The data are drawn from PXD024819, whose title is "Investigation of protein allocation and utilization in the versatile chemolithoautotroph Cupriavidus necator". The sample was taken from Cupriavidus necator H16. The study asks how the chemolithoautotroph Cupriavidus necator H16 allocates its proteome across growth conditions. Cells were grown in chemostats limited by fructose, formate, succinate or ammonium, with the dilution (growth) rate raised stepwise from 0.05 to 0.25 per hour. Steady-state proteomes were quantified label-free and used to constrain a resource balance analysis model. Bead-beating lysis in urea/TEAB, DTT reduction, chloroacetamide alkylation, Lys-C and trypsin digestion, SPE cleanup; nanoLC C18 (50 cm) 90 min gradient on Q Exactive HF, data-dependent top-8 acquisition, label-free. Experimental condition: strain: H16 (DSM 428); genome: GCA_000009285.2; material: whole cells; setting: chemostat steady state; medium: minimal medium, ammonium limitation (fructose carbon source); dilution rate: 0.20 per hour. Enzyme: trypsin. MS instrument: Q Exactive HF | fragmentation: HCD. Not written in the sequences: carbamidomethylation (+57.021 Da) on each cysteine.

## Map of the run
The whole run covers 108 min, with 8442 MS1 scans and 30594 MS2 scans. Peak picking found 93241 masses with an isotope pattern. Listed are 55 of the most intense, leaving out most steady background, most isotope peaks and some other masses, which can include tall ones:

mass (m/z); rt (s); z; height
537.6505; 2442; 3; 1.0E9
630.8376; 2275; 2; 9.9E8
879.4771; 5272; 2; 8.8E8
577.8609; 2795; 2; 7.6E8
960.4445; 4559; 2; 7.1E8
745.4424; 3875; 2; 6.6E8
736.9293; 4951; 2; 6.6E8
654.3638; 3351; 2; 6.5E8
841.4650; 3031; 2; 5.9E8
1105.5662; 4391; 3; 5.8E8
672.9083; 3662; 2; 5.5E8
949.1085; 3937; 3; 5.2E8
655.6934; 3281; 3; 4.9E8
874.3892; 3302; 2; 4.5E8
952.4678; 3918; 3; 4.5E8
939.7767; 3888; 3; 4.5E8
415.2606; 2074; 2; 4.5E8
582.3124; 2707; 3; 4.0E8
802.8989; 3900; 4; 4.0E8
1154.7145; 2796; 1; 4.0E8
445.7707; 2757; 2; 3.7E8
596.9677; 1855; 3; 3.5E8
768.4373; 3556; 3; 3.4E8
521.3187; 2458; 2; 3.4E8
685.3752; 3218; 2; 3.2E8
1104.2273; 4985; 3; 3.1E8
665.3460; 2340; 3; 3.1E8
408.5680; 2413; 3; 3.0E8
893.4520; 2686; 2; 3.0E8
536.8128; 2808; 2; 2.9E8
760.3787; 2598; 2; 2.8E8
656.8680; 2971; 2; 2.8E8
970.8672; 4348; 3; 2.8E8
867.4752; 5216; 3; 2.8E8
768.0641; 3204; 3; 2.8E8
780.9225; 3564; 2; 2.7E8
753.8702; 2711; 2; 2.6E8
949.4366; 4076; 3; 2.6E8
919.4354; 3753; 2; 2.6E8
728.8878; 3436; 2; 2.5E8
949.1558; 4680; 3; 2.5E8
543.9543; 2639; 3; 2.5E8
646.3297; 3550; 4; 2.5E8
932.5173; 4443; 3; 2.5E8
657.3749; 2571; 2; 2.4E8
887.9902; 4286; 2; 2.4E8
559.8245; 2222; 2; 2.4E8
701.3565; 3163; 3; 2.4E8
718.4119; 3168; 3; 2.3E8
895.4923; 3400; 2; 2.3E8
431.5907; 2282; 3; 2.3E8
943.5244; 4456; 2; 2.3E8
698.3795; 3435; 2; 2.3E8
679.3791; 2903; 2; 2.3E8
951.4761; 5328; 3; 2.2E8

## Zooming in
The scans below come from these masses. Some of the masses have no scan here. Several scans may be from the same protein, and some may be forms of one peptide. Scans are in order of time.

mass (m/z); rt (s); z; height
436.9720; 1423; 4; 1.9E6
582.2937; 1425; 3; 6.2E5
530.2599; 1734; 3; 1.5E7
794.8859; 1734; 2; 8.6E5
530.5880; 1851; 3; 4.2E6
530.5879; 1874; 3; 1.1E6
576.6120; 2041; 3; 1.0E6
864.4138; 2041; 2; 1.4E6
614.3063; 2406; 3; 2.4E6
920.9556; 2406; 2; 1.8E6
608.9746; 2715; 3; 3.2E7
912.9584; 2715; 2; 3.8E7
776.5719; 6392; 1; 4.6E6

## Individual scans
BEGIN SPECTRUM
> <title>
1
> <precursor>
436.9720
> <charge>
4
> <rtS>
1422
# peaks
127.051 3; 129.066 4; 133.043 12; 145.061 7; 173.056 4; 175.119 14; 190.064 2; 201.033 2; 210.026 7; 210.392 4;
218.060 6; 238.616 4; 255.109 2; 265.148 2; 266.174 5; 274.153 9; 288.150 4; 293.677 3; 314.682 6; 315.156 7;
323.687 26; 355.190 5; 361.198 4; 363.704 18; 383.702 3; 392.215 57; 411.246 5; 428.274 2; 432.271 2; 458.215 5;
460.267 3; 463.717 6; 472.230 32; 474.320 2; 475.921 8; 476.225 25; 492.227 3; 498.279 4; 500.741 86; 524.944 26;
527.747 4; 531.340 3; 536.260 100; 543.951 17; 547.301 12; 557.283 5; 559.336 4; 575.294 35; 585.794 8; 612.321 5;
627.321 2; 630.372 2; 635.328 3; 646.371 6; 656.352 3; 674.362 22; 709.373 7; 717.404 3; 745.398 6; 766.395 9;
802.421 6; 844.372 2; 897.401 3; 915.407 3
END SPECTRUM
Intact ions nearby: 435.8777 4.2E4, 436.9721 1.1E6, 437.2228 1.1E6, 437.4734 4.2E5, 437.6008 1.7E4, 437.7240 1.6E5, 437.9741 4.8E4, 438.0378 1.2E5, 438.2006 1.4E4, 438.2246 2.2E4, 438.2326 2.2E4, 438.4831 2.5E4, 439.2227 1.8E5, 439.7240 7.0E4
Explained peaks: {"AG internal": 129.07, "C(cam) immonium": 133.04, "a2": 145.06, "b2": 173.06, "y1": 175.12, "GC-CO internal": 190.06, "GC internal": 218.06, "b4(2+)": 238.62, "b5(2+)": 288.15, "y8(3+)": 315.16, "y6-NH3(2+)": 355.19, "GFR internal": 361.20, "y6(2+)": 363.70, "y7-NH3(2+)": 383.70, "y7(2+)": 392.22, "y3-NH3": 411.25, "y3": 428.27, "b4-H2O": 458.22, "GFRV internal": 460.27, "y8-NH3(2+)": 463.72, "y8(2+)": 472.23, "y13(3+)": 475.92, "b4": 476.23, "y9-NH3(2+)": 492.23, "y4-NH3": 498.28, "y9(2+)": 500.74, "y14(3+)": 524.94, "y10-NH3(2+)": 527.75, "y10(2+)": 536.26, "y15(3+)": 543.95, "a5": 547.30, "b5-H2O": 557.28, "b5": 575.29, "y11(2+)": 585.79, "y5-NH3": 612.32, "y12(2+)": 635.33, "a6": 646.37, "b6-H2O": 656.35, "b6": 674.36, "y6-NH3": 709.37, "a7": 717.40, "b7": 745.40, "y7-NH3": 766.40, "b8": 802.42}
Suggested sequence: DGFRVVAGCGPNSPRR
Confidence in the match: 99%

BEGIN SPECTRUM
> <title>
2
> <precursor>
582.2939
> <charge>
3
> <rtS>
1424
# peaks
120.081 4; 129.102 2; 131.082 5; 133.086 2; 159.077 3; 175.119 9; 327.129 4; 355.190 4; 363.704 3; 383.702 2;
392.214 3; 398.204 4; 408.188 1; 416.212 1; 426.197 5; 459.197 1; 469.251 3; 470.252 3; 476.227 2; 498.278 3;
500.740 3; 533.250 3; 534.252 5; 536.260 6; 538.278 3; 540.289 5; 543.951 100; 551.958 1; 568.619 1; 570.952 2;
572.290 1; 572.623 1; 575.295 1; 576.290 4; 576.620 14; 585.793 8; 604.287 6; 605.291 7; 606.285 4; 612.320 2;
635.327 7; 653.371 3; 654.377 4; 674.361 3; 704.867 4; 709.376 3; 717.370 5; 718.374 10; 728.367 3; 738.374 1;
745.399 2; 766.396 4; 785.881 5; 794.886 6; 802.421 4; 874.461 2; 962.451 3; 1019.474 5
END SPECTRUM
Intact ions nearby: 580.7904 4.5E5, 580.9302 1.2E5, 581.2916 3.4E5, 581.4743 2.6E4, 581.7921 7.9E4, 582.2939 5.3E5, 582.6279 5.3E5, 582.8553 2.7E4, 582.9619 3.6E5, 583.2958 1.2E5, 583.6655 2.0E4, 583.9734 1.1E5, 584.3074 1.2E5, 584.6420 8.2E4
Same neutral mass as scan 1, in a different charge state and at about the same time. The peaks in common include scan 1's y1, y6(2+), y7(2+), y9(2+), y10(2+), y11(2+), y12(2+) and y15(3+).
Explained peaks: {"F immonium": 120.08, "y1": 175.12, "y6-NH3(2+)": 355.19, "y6(2+)": 363.70, "y7-NH3(2+)": 383.70, "y7(2+)": 392.21, "b4-NH3": 459.20, "b4": 476.23, "y4-NH3": 498.28, "y9(2+)": 500.74, "y10(2+)": 536.26, "y15(3+)": 543.95, "b5": 575.30, "p-H2O(3+)": 576.29, "p-NH3(3+)": 576.62, "y11(2+)": 585.79, "y5-NH3": 612.32, "y12(2+)": 635.33, "b6": 674.36, "y13-NH3(2+)": 704.87, "y6-NH3": 709.38, "b7-NH3": 728.37, "b7": 745.40, "y7-NH3": 766.40, "b15(2+)": 785.88, "b8": 802.42, "b9": 962.45, "b10": 1019.47}
Suggested sequence: DGFRVVAGCGPNSPRR
Confidence in the match: 99%

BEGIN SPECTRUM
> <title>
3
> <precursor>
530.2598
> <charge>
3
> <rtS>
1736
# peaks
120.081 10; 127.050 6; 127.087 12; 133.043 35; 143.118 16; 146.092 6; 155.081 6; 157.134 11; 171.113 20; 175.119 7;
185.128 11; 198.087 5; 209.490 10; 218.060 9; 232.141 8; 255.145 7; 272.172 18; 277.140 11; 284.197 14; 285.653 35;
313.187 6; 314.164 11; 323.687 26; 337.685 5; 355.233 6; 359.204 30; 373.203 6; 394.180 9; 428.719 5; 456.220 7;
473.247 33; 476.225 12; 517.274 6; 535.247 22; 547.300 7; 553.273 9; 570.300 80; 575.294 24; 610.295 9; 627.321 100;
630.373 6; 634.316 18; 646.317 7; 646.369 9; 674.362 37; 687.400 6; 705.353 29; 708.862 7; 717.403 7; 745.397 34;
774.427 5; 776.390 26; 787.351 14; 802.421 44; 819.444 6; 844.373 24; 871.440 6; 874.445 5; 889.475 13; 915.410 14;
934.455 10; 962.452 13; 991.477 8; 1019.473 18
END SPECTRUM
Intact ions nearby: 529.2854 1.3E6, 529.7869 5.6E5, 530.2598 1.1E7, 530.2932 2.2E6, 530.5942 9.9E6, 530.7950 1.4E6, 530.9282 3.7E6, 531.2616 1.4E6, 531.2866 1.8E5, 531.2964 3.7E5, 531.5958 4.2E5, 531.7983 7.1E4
Relative to scan 1, the neutral mass is about 156.10 Da lighter. Recurring here: that scan's b4, b5, b6, b7, b8 and y1. Moved by the same mass, divided by the ion's charge: that scan's y3 to 272.17 (y2 here), y6(2+) to 285.65 (y5(2+) here), y7(2+) to 314.16 (y6(2+) here), y8(2+) to 394.18 (y7(2+) here).
Explained peaks: {"F immonium": 120.08, "GP-CO internal": 127.09, "C(cam) immonium": 133.04, "GP internal": 155.08, "y1": 175.12, "GC internal": 218.06, "y2-NH3": 255.15, "y2": 272.17, "y5-NH3(2+)": 277.14, "y5(2+)": 285.65, "y6(2+)": 314.16, "b6(2+)": 337.69, "y3": 359.20, "b7(2+)": 373.20, "y7(2+)": 394.18, "y4-NH3": 456.22, "y4": 473.25, "b4": 476.23, "a5": 547.30, "y5-NH3": 553.27, "y5": 570.30, "b5": 575.29, "y6-NH3": 610.30, "y6": 627.32, "a6": 646.37, "b6": 674.36, "y13(2+)": 708.86, "a7": 717.40, "b7": 745.40, "a8": 774.43, "y7": 787.35, "b8": 802.42, "y8": 844.37, "y9": 915.41, "a9": 934.46, "b9": 962.45, "a10": 991.48, "b10": 1019.47}
Suggested sequence: DGFRVVAGCGPNSPR
Confidence in the match: 99%
Probable second peptide in the scan: AVLAAVSTDGR (2+, m/z 530.29): b2 171.11, y2 232.14, b3 284.20, b4 355.23, y5 535.25, y6 634.32, y7 705.35, y8 776.39, y9 889.48

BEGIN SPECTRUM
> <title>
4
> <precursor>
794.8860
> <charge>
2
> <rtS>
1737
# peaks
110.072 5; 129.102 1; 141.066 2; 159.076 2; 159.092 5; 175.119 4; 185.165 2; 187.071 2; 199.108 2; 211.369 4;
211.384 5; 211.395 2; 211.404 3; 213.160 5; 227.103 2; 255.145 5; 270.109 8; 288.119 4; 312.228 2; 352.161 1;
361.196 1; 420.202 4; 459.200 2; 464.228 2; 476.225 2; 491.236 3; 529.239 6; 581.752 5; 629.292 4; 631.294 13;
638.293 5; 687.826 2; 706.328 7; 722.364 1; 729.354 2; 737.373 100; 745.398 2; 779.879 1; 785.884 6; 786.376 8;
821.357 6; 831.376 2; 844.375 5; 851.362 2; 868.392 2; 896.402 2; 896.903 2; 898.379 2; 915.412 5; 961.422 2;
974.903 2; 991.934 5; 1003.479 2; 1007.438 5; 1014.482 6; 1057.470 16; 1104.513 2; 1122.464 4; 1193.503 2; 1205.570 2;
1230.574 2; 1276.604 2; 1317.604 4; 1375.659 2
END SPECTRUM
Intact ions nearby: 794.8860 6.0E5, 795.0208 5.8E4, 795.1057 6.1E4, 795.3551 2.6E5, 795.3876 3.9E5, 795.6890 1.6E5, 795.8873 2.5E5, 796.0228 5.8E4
Same neutral mass as scan 3, at another charge and at about the same time. Recurring here: that scan's b4, b7, y1, y8 and y9.
Explained peaks: {"y1": 175.12, "y2-NH3": 255.15, "b4-NH3": 459.20, "b4": 476.23, "y14(2+)": 737.37, "b7": 745.40, "p-H2O(2+)": 785.88, "p-NH3(2+)": 786.38, "y8": 844.38, "y9-NH3": 898.38, "y9": 915.41, "y10": 1014.48, "b12": 1230.57, "b13": 1317.60}
Suggested sequence: DGFRVVAGCGPNSPR
Confidence in the match: 99%
Probable second peptide in the scan: HDVCPTVHESLVTGSDGEAQPEAEPEEEK (4+, m/z 794.86): b3 352.16, y5 631.29, y7 831.38, y9 1057.47

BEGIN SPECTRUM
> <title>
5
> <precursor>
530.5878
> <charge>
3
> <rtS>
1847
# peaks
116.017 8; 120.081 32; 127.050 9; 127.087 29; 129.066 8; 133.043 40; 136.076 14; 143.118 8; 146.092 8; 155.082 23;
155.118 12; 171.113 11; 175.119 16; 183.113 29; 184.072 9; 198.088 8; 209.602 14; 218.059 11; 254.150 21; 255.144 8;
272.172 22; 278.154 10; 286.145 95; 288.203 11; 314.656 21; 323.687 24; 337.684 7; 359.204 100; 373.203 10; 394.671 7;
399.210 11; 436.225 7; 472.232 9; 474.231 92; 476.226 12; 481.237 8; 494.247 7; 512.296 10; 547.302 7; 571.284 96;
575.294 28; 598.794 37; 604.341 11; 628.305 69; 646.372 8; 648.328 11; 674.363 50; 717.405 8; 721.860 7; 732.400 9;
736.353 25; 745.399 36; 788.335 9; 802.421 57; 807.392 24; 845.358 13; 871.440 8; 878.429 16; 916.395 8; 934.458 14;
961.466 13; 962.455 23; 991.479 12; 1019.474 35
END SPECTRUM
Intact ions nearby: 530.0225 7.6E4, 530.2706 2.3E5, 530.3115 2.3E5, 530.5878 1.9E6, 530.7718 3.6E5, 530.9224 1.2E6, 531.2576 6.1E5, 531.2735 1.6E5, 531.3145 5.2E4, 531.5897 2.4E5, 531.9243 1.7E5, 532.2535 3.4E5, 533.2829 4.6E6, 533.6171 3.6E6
Against scan 3, this peptide measures about 0.98 Da heavier. The peaks in common include scan 3's b7, b7(2+), b8, b9, b10, y1, y2 and y3. Moved by the same mass, divided by the ion's charge: scan 3's y4 to 474.23, y5 to 571.28, y5(2+) to 286.15, y6 to 628.31, y6(2+) to 314.66.
Explained peaks: {"F immonium": 120.08, "GP-CO internal": 127.09, "AG internal": 129.07, "C(cam) immonium": 133.04, "VA-CO internal": 143.12, "GP internal": 155.08, "VA internal": 171.11, "y1": 175.12, "GC internal": 218.06, "y2-NH3": 255.14, "y2": 272.17, "y5(2+)": 286.15, "y6(2+)": 314.66, "b6(2+)": 337.68, "y3": 359.20, "b7(2+)": 373.20, "y7(2+)": 394.67, "y4": 474.23, "b4": 476.23, "a5": 547.30, "y5": 571.28, "b5": 575.29, "y6": 628.31, "a6": 646.37, "b6": 674.36, "a7": 717.41, "b7": 745.40, "y7": 788.34, "b8": 802.42, "y8": 845.36, "y9": 916.40, "a9": 934.46, "b9": 962.46, "a10": 991.48, "b10": 1019.47}
Suggested sequence: DGFRVVAGCGPN[Deamidated]SPR
Confidence in the match: 99%

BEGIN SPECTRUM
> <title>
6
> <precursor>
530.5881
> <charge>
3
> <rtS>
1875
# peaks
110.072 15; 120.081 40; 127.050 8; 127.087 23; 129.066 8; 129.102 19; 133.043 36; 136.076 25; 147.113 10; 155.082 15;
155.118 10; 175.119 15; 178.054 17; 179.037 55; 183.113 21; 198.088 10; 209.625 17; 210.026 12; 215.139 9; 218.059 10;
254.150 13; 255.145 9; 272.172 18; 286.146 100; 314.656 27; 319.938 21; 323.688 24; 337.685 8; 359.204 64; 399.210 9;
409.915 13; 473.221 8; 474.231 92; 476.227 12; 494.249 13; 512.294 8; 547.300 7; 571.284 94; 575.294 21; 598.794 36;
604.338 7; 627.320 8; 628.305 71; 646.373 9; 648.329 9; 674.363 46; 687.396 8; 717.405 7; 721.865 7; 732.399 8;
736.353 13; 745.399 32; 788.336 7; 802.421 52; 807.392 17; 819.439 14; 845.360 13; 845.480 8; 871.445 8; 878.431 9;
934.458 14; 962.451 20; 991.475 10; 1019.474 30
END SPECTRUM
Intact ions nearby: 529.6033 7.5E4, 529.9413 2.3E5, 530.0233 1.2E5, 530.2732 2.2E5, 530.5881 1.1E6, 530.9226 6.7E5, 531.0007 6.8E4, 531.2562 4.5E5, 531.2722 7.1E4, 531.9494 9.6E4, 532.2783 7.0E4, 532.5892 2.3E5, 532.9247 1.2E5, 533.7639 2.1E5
Same precursor as scan 5 and at about the same time. Shared peaks include that scan's y3, y4, y5, y5(2+), y6, y6(2+), y7 and y8.
Explained peaks: {"F immonium": 120.08, "GP-CO internal": 127.09, "AG internal": 129.07, "C(cam) immonium": 133.04, "GP internal": 155.08, "y1": 175.12, "GC internal": 218.06, "y2-NH3": 255.15, "y2": 272.17, "y5(2+)": 286.15, "y6(2+)": 314.66, "b6(2+)": 337.69, "y3": 359.20, "b9-NH3(2+)": 473.22, "y4": 474.23, "b4": 476.23, "a5": 547.30, "y5": 571.28, "b5": 575.29, "y6": 628.31, "b6": 674.36, "a7": 717.41, "b7": 745.40, "y7": 788.34, "b8": 802.42, "y8": 845.36, "a9": 934.46, "b9": 962.45, "a10": 991.48, "b10": 1019.47}
Suggested sequence: DGFRVVAGCGPN[Deamidated]SPR
Confidence in the match: 99%

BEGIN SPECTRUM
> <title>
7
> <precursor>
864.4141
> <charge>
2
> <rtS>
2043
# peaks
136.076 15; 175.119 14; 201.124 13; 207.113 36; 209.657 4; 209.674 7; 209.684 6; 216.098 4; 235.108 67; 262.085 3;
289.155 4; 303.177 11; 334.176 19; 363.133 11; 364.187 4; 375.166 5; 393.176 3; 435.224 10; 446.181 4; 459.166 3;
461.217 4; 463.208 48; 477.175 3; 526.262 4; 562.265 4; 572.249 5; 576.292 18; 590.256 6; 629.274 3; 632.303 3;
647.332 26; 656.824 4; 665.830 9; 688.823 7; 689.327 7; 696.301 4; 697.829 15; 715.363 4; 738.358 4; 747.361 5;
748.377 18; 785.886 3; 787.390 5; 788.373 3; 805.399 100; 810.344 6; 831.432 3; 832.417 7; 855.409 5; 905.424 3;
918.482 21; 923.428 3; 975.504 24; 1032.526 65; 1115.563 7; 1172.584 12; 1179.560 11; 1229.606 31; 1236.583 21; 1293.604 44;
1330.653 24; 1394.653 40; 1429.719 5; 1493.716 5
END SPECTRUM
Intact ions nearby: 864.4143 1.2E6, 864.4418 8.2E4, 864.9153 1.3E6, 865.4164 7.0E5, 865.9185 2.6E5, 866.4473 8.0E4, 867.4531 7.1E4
Explained peaks: {"Y immonium": 136.08, "y1": 175.12, "VT internal": 201.12, "a2": 207.11, "TGG internal": 216.10, "b2": 235.11, "GGM[Oxidation] internal": 262.09, "y2": 303.18, "b3": 334.18, "TGGM[Oxidation] internal": 363.13, "YVT internal": 364.19, "b4": 435.22, "y3-NH3": 446.18, "y3": 463.21, "y4": 576.29, "b7-CH4SO": 632.30, "y5": 647.33, "y14-CH4SO(2+)": 665.83, "y14-H2O(2+)": 688.82, "b8-CH4SO": 689.33, "b7": 696.30, "y14(2+)": 697.83, "y15-CH4SO(2+)": 715.36, "y15-H2O(2+)": 738.36, "y15(2+)": 747.36, "y6": 748.38, "y7-H2O": 787.39, "y7-NH3": 788.37, "y7": 805.40, "b9": 810.34, "p-CH4SO(2+)": 832.42, "p-H2O(2+)": 855.41, "b10-H2O": 905.42, "y8": 918.48, "b10": 923.43, "y9": 975.50, "y10": 1032.53, "y11-CH4SO": 1115.56, "y12-CH4SO": 1172.58, "y11": 1179.56, "y13-CH4SO": 1229.61, "y12": 1236.58, "y13": 1293.60, "y14-CH4SO": 1330.65, "y14": 1394.65, "y15-CH4SO": 1429.72, "y15": 1493.72}
Suggested sequence: AYVTGGM[Oxidation]GGIGTAICQR
Confidence in the match: 99%

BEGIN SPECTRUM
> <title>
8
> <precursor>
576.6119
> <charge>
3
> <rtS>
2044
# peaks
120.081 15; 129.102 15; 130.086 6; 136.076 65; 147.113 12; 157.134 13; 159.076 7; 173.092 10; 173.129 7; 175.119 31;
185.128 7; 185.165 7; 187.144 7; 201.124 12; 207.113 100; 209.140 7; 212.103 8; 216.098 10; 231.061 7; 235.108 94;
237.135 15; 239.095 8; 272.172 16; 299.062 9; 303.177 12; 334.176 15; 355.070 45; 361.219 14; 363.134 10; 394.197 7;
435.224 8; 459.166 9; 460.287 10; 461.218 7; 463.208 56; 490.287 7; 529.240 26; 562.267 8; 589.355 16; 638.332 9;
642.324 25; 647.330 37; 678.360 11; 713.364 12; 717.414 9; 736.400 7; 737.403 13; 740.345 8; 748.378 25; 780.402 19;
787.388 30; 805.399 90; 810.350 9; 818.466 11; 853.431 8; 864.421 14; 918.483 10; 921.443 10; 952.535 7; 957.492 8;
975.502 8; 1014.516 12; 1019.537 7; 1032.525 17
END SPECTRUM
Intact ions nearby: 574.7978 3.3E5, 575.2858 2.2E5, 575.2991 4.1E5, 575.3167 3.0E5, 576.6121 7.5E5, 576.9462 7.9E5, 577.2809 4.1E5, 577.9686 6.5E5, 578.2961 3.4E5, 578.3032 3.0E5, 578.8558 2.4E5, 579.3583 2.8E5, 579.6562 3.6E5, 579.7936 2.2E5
The same neutral mass as scan 7, in a different charge state and at about the same time. Recurring here: that scan's y2, y3, y5, y6, y7, y8, y9 and y10.
Explained peaks: {"Y immonium": 136.08, "AI-CO internal": 157.13, "TG internal": 159.08, "TA internal": 173.09, "VT-CO internal": 173.13, "y1": 175.12, "AI internal": 185.13, "VT internal": 201.12, "a2": 207.11, "TGG internal": 216.10, "b2": 235.11, "y2": 303.18, "b3": 334.18, "TGGM[Oxidation] internal": 363.13, "y7-H2O(2+)": 394.20, "b4": 435.22, "y3": 463.21, "y5": 647.33, "y6": 748.38, "y7-H2O": 787.39, "y7": 805.40, "b9": 810.35, "y8": 918.48, "y9-H2O": 957.49, "y9": 975.50, "y10-H2O": 1014.52, "y10": 1032.53}
Suggested sequence: AYVTGGM[Oxidation]GGIGTAICQR
Confidence in the match: 99%

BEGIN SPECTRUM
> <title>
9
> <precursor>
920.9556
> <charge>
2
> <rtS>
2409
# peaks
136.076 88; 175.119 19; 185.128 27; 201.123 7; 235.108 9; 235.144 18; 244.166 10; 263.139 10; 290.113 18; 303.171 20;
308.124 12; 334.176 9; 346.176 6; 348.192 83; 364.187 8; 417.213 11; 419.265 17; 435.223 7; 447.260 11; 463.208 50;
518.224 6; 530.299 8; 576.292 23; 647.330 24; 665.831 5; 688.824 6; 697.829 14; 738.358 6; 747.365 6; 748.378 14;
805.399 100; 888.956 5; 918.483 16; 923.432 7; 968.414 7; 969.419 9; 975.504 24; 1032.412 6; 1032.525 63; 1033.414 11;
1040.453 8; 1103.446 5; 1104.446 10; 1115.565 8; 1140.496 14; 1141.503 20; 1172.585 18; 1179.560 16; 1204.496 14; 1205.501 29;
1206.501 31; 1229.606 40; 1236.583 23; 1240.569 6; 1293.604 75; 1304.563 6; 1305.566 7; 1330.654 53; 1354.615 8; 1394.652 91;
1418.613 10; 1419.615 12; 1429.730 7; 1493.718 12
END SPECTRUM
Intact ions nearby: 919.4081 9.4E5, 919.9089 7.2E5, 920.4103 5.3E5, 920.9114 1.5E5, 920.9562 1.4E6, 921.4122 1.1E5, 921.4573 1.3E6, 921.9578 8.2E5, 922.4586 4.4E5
Against scan 8, this peptide measures about 113.08 Da heavier. The peaks in common include that scan's y1, y3, y5, y6, y7, y8, y9 and y10. Moved by the same mass: scan 8's b2 to 348.19 (b3 here), b3 to 447.26 (b4 here), b9 to 923.43 (b10 here).
Explained peaks: {"Y immonium": 136.08, "y1": 175.12, "b2": 185.13, "VT internal": 201.12, "AY internal": 235.11, "YV-CO internal": 235.14, "YV internal": 263.14, "AYV internal": 334.18, "YVT-H2O internal": 346.18, "b3": 348.19, "YVT internal": 364.19, "a4": 419.27, "AYVT internal": 435.22, "b4": 447.26, "y3": 463.21, "b5-H2O": 530.30, "y4": 576.29, "y5": 647.33, "y14-CH4SO(2+)": 665.83, "y14-H2O(2+)": 688.82, "y14(2+)": 697.83, "y15-H2O(2+)": 738.36, "y15(2+)": 747.37, "y6": 748.38, "y7": 805.40, "p-CH4SO(2+)": 888.96, "y8": 918.48, "b10": 923.43, "y9": 975.50, "y10": 1032.53, "y11-CH4SO": 1115.57, "y12-CH4SO": 1172.59, "y11": 1179.56, "y13-CH4SO": 1229.61, "y12": 1236.58, "y13": 1293.60, "y14-CH4SO": 1330.65, "y14": 1394.65, "y15-CH4SO": 1429.73, "y15": 1493.72}
Suggested sequence: IAYVTGGM[Oxidation]GGIGTAICQR
Confidence in the match: 99%
Probable second peptide in the scan: GSYLNVTAGTM[Oxidation]EEMYR (2+, m/z 919.41): b3 308.12, y8 1032.41, y9 1103.45, y10 1204.50

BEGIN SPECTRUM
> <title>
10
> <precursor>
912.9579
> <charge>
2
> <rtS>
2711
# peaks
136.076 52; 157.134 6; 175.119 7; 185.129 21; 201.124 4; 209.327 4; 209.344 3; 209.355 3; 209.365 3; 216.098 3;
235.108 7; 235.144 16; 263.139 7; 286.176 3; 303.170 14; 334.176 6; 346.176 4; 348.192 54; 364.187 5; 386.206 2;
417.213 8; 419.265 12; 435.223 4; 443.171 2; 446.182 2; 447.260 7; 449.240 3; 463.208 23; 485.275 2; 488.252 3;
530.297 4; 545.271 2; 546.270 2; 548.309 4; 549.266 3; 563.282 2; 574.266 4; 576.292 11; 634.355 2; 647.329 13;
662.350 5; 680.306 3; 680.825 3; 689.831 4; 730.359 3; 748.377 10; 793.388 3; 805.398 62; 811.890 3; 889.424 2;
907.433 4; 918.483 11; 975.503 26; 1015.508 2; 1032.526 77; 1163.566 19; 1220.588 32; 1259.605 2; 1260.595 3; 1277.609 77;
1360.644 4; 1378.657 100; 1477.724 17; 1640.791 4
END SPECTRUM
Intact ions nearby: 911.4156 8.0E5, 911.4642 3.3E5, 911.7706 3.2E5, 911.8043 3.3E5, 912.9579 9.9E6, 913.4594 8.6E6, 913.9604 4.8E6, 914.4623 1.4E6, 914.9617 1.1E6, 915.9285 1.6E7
Against scan 9, the neutral mass is about 16.00 Da lighter. Shared peaks include that scan's y3, y4, y5, y6, y7, y8, y9 and y10. Moved by the same mass: scan 9's b10 to 907.43, y11 to 1163.57, y12 to 1220.59, y13 to 1277.61, y14 to 1378.66.
Explained peaks: {"Y immonium": 136.08, "a2": 157.13, "y1": 175.12, "b2": 185.13, "VT internal": 201.12, "TGG internal": 216.10, "AY internal": 235.11, "YV-CO internal": 235.14, "YV internal": 263.14, "TAI internal": 286.18, "AYV internal": 334.18, "YVT-H2O internal": 346.18, "b3": 348.19, "YVT internal": 364.19, "a4": 419.27, "AYVT internal": 435.22, "y3-NH3": 446.18, "b4": 447.26, "y3": 463.21, "y9(2+)": 488.25, "b5-H2O": 530.30, "b5": 548.31, "y4": 576.29, "a7": 634.36, "y5": 647.33, "b7": 662.35, "y14-H2O(2+)": 680.83, "y14(2+)": 689.83, "y6": 748.38, "b8": 793.39, "y7": 805.40, "y16-H2O(2+)": 811.89, "b10-H2O": 889.42, "b10": 907.43, "y8": 918.48, "y9": 975.50, "y10-NH3": 1015.51, "y10": 1032.53, "y11": 1163.57, "y12": 1220.59, "y13-H2O": 1259.61, "y13": 1277.61, "y14-H2O": 1360.64, "y14": 1378.66, "y15": 1477.72, "y16": 1640.79}
Suggested sequence: IAYVTGGMGGIGTAICQR
Confidence in the match: 99%

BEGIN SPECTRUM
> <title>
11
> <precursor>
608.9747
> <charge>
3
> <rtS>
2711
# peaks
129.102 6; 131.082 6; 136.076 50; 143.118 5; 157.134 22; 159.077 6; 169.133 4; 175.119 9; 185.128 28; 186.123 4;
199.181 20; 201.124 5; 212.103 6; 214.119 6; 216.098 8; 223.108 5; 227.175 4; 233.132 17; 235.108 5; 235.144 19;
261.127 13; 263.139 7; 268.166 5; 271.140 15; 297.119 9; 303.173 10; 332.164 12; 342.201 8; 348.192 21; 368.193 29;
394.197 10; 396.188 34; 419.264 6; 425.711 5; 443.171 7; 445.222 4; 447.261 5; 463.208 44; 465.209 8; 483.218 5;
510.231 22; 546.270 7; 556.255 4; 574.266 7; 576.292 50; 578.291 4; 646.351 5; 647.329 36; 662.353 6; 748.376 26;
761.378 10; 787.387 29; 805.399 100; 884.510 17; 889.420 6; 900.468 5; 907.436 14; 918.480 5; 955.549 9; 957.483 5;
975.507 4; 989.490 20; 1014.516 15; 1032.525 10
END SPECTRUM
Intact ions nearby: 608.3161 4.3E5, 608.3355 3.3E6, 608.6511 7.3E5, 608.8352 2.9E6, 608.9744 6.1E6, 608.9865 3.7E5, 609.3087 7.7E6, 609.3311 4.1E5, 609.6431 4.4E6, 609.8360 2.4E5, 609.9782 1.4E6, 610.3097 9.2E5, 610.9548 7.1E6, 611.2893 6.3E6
The same neutral mass as scan 10, at another charge and at about the same time. The peaks in common include scan 10's y3, y4, y5, y6, y7, y8, y9 and y10.
Explained peaks: {"TG-CO internal": 131.08, "Y immonium": 136.08, "a2": 157.13, "TG internal": 159.08, "y1": 175.12, "b2": 185.13, "VT internal": 201.12, "TGG internal": 216.10, "AY internal": 235.11, "YV-CO internal": 235.14, "YV internal": 263.14, "b3": 348.19, "y7-H2O(2+)": 394.20, "a4": 419.26, "b4": 447.26, "y3": 463.21, "y4": 576.29, "y5": 647.33, "b7": 662.35, "y6": 748.38, "y7-H2O": 787.39, "y7": 805.40, "b10-H2O": 889.42, "y8-H2O": 900.47, "b10": 907.44, "y8": 918.48, "y9": 975.51, "y10-H2O": 1014.52, "y10": 1032.53}
Suggested sequence: IAYVTGGMGGIGTAICQR
Confidence in the match: 99%

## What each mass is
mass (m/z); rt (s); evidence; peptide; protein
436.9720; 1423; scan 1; DGFRVVAGCGPNSPRR; phaB
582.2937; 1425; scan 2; DGFRVVAGCGPNSPRR; phaB
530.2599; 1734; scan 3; DGFRVVAGCGPNSPR; phaB
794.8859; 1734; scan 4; DGFRVVAGCGPNSPR; phaB
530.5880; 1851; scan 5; DGFRVVAGCGPN[Deamidated]SPR; phaB
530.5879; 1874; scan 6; DGFRVVAGCGPN[Deamidated]SPR; phaB
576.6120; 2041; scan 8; AYVTGGM[Oxidation]GGIGTAICQR; phaB
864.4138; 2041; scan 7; AYVTGGM[Oxidation]GGIGTAICQR; phaB
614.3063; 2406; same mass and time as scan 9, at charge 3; IAYVTGGM[Oxidation]GGIGTAICQR; phaB
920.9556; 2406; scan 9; IAYVTGGM[Oxidation]GGIGTAICQR; phaB
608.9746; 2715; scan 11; IAYVTGGMGGIGTAICQR; phaB
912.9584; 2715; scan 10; IAYVTGGMGGIGTAICQR; phaB
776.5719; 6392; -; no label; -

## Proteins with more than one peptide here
- Scans 1, 2, 3, 4, 5, 6, 7, 8, 9, 10 and 11: 4 peptides of Acetoacetyl-CoA reductase (phaB, P14697). These scans cover residues 5-22 and 26-41 of its 246 residues.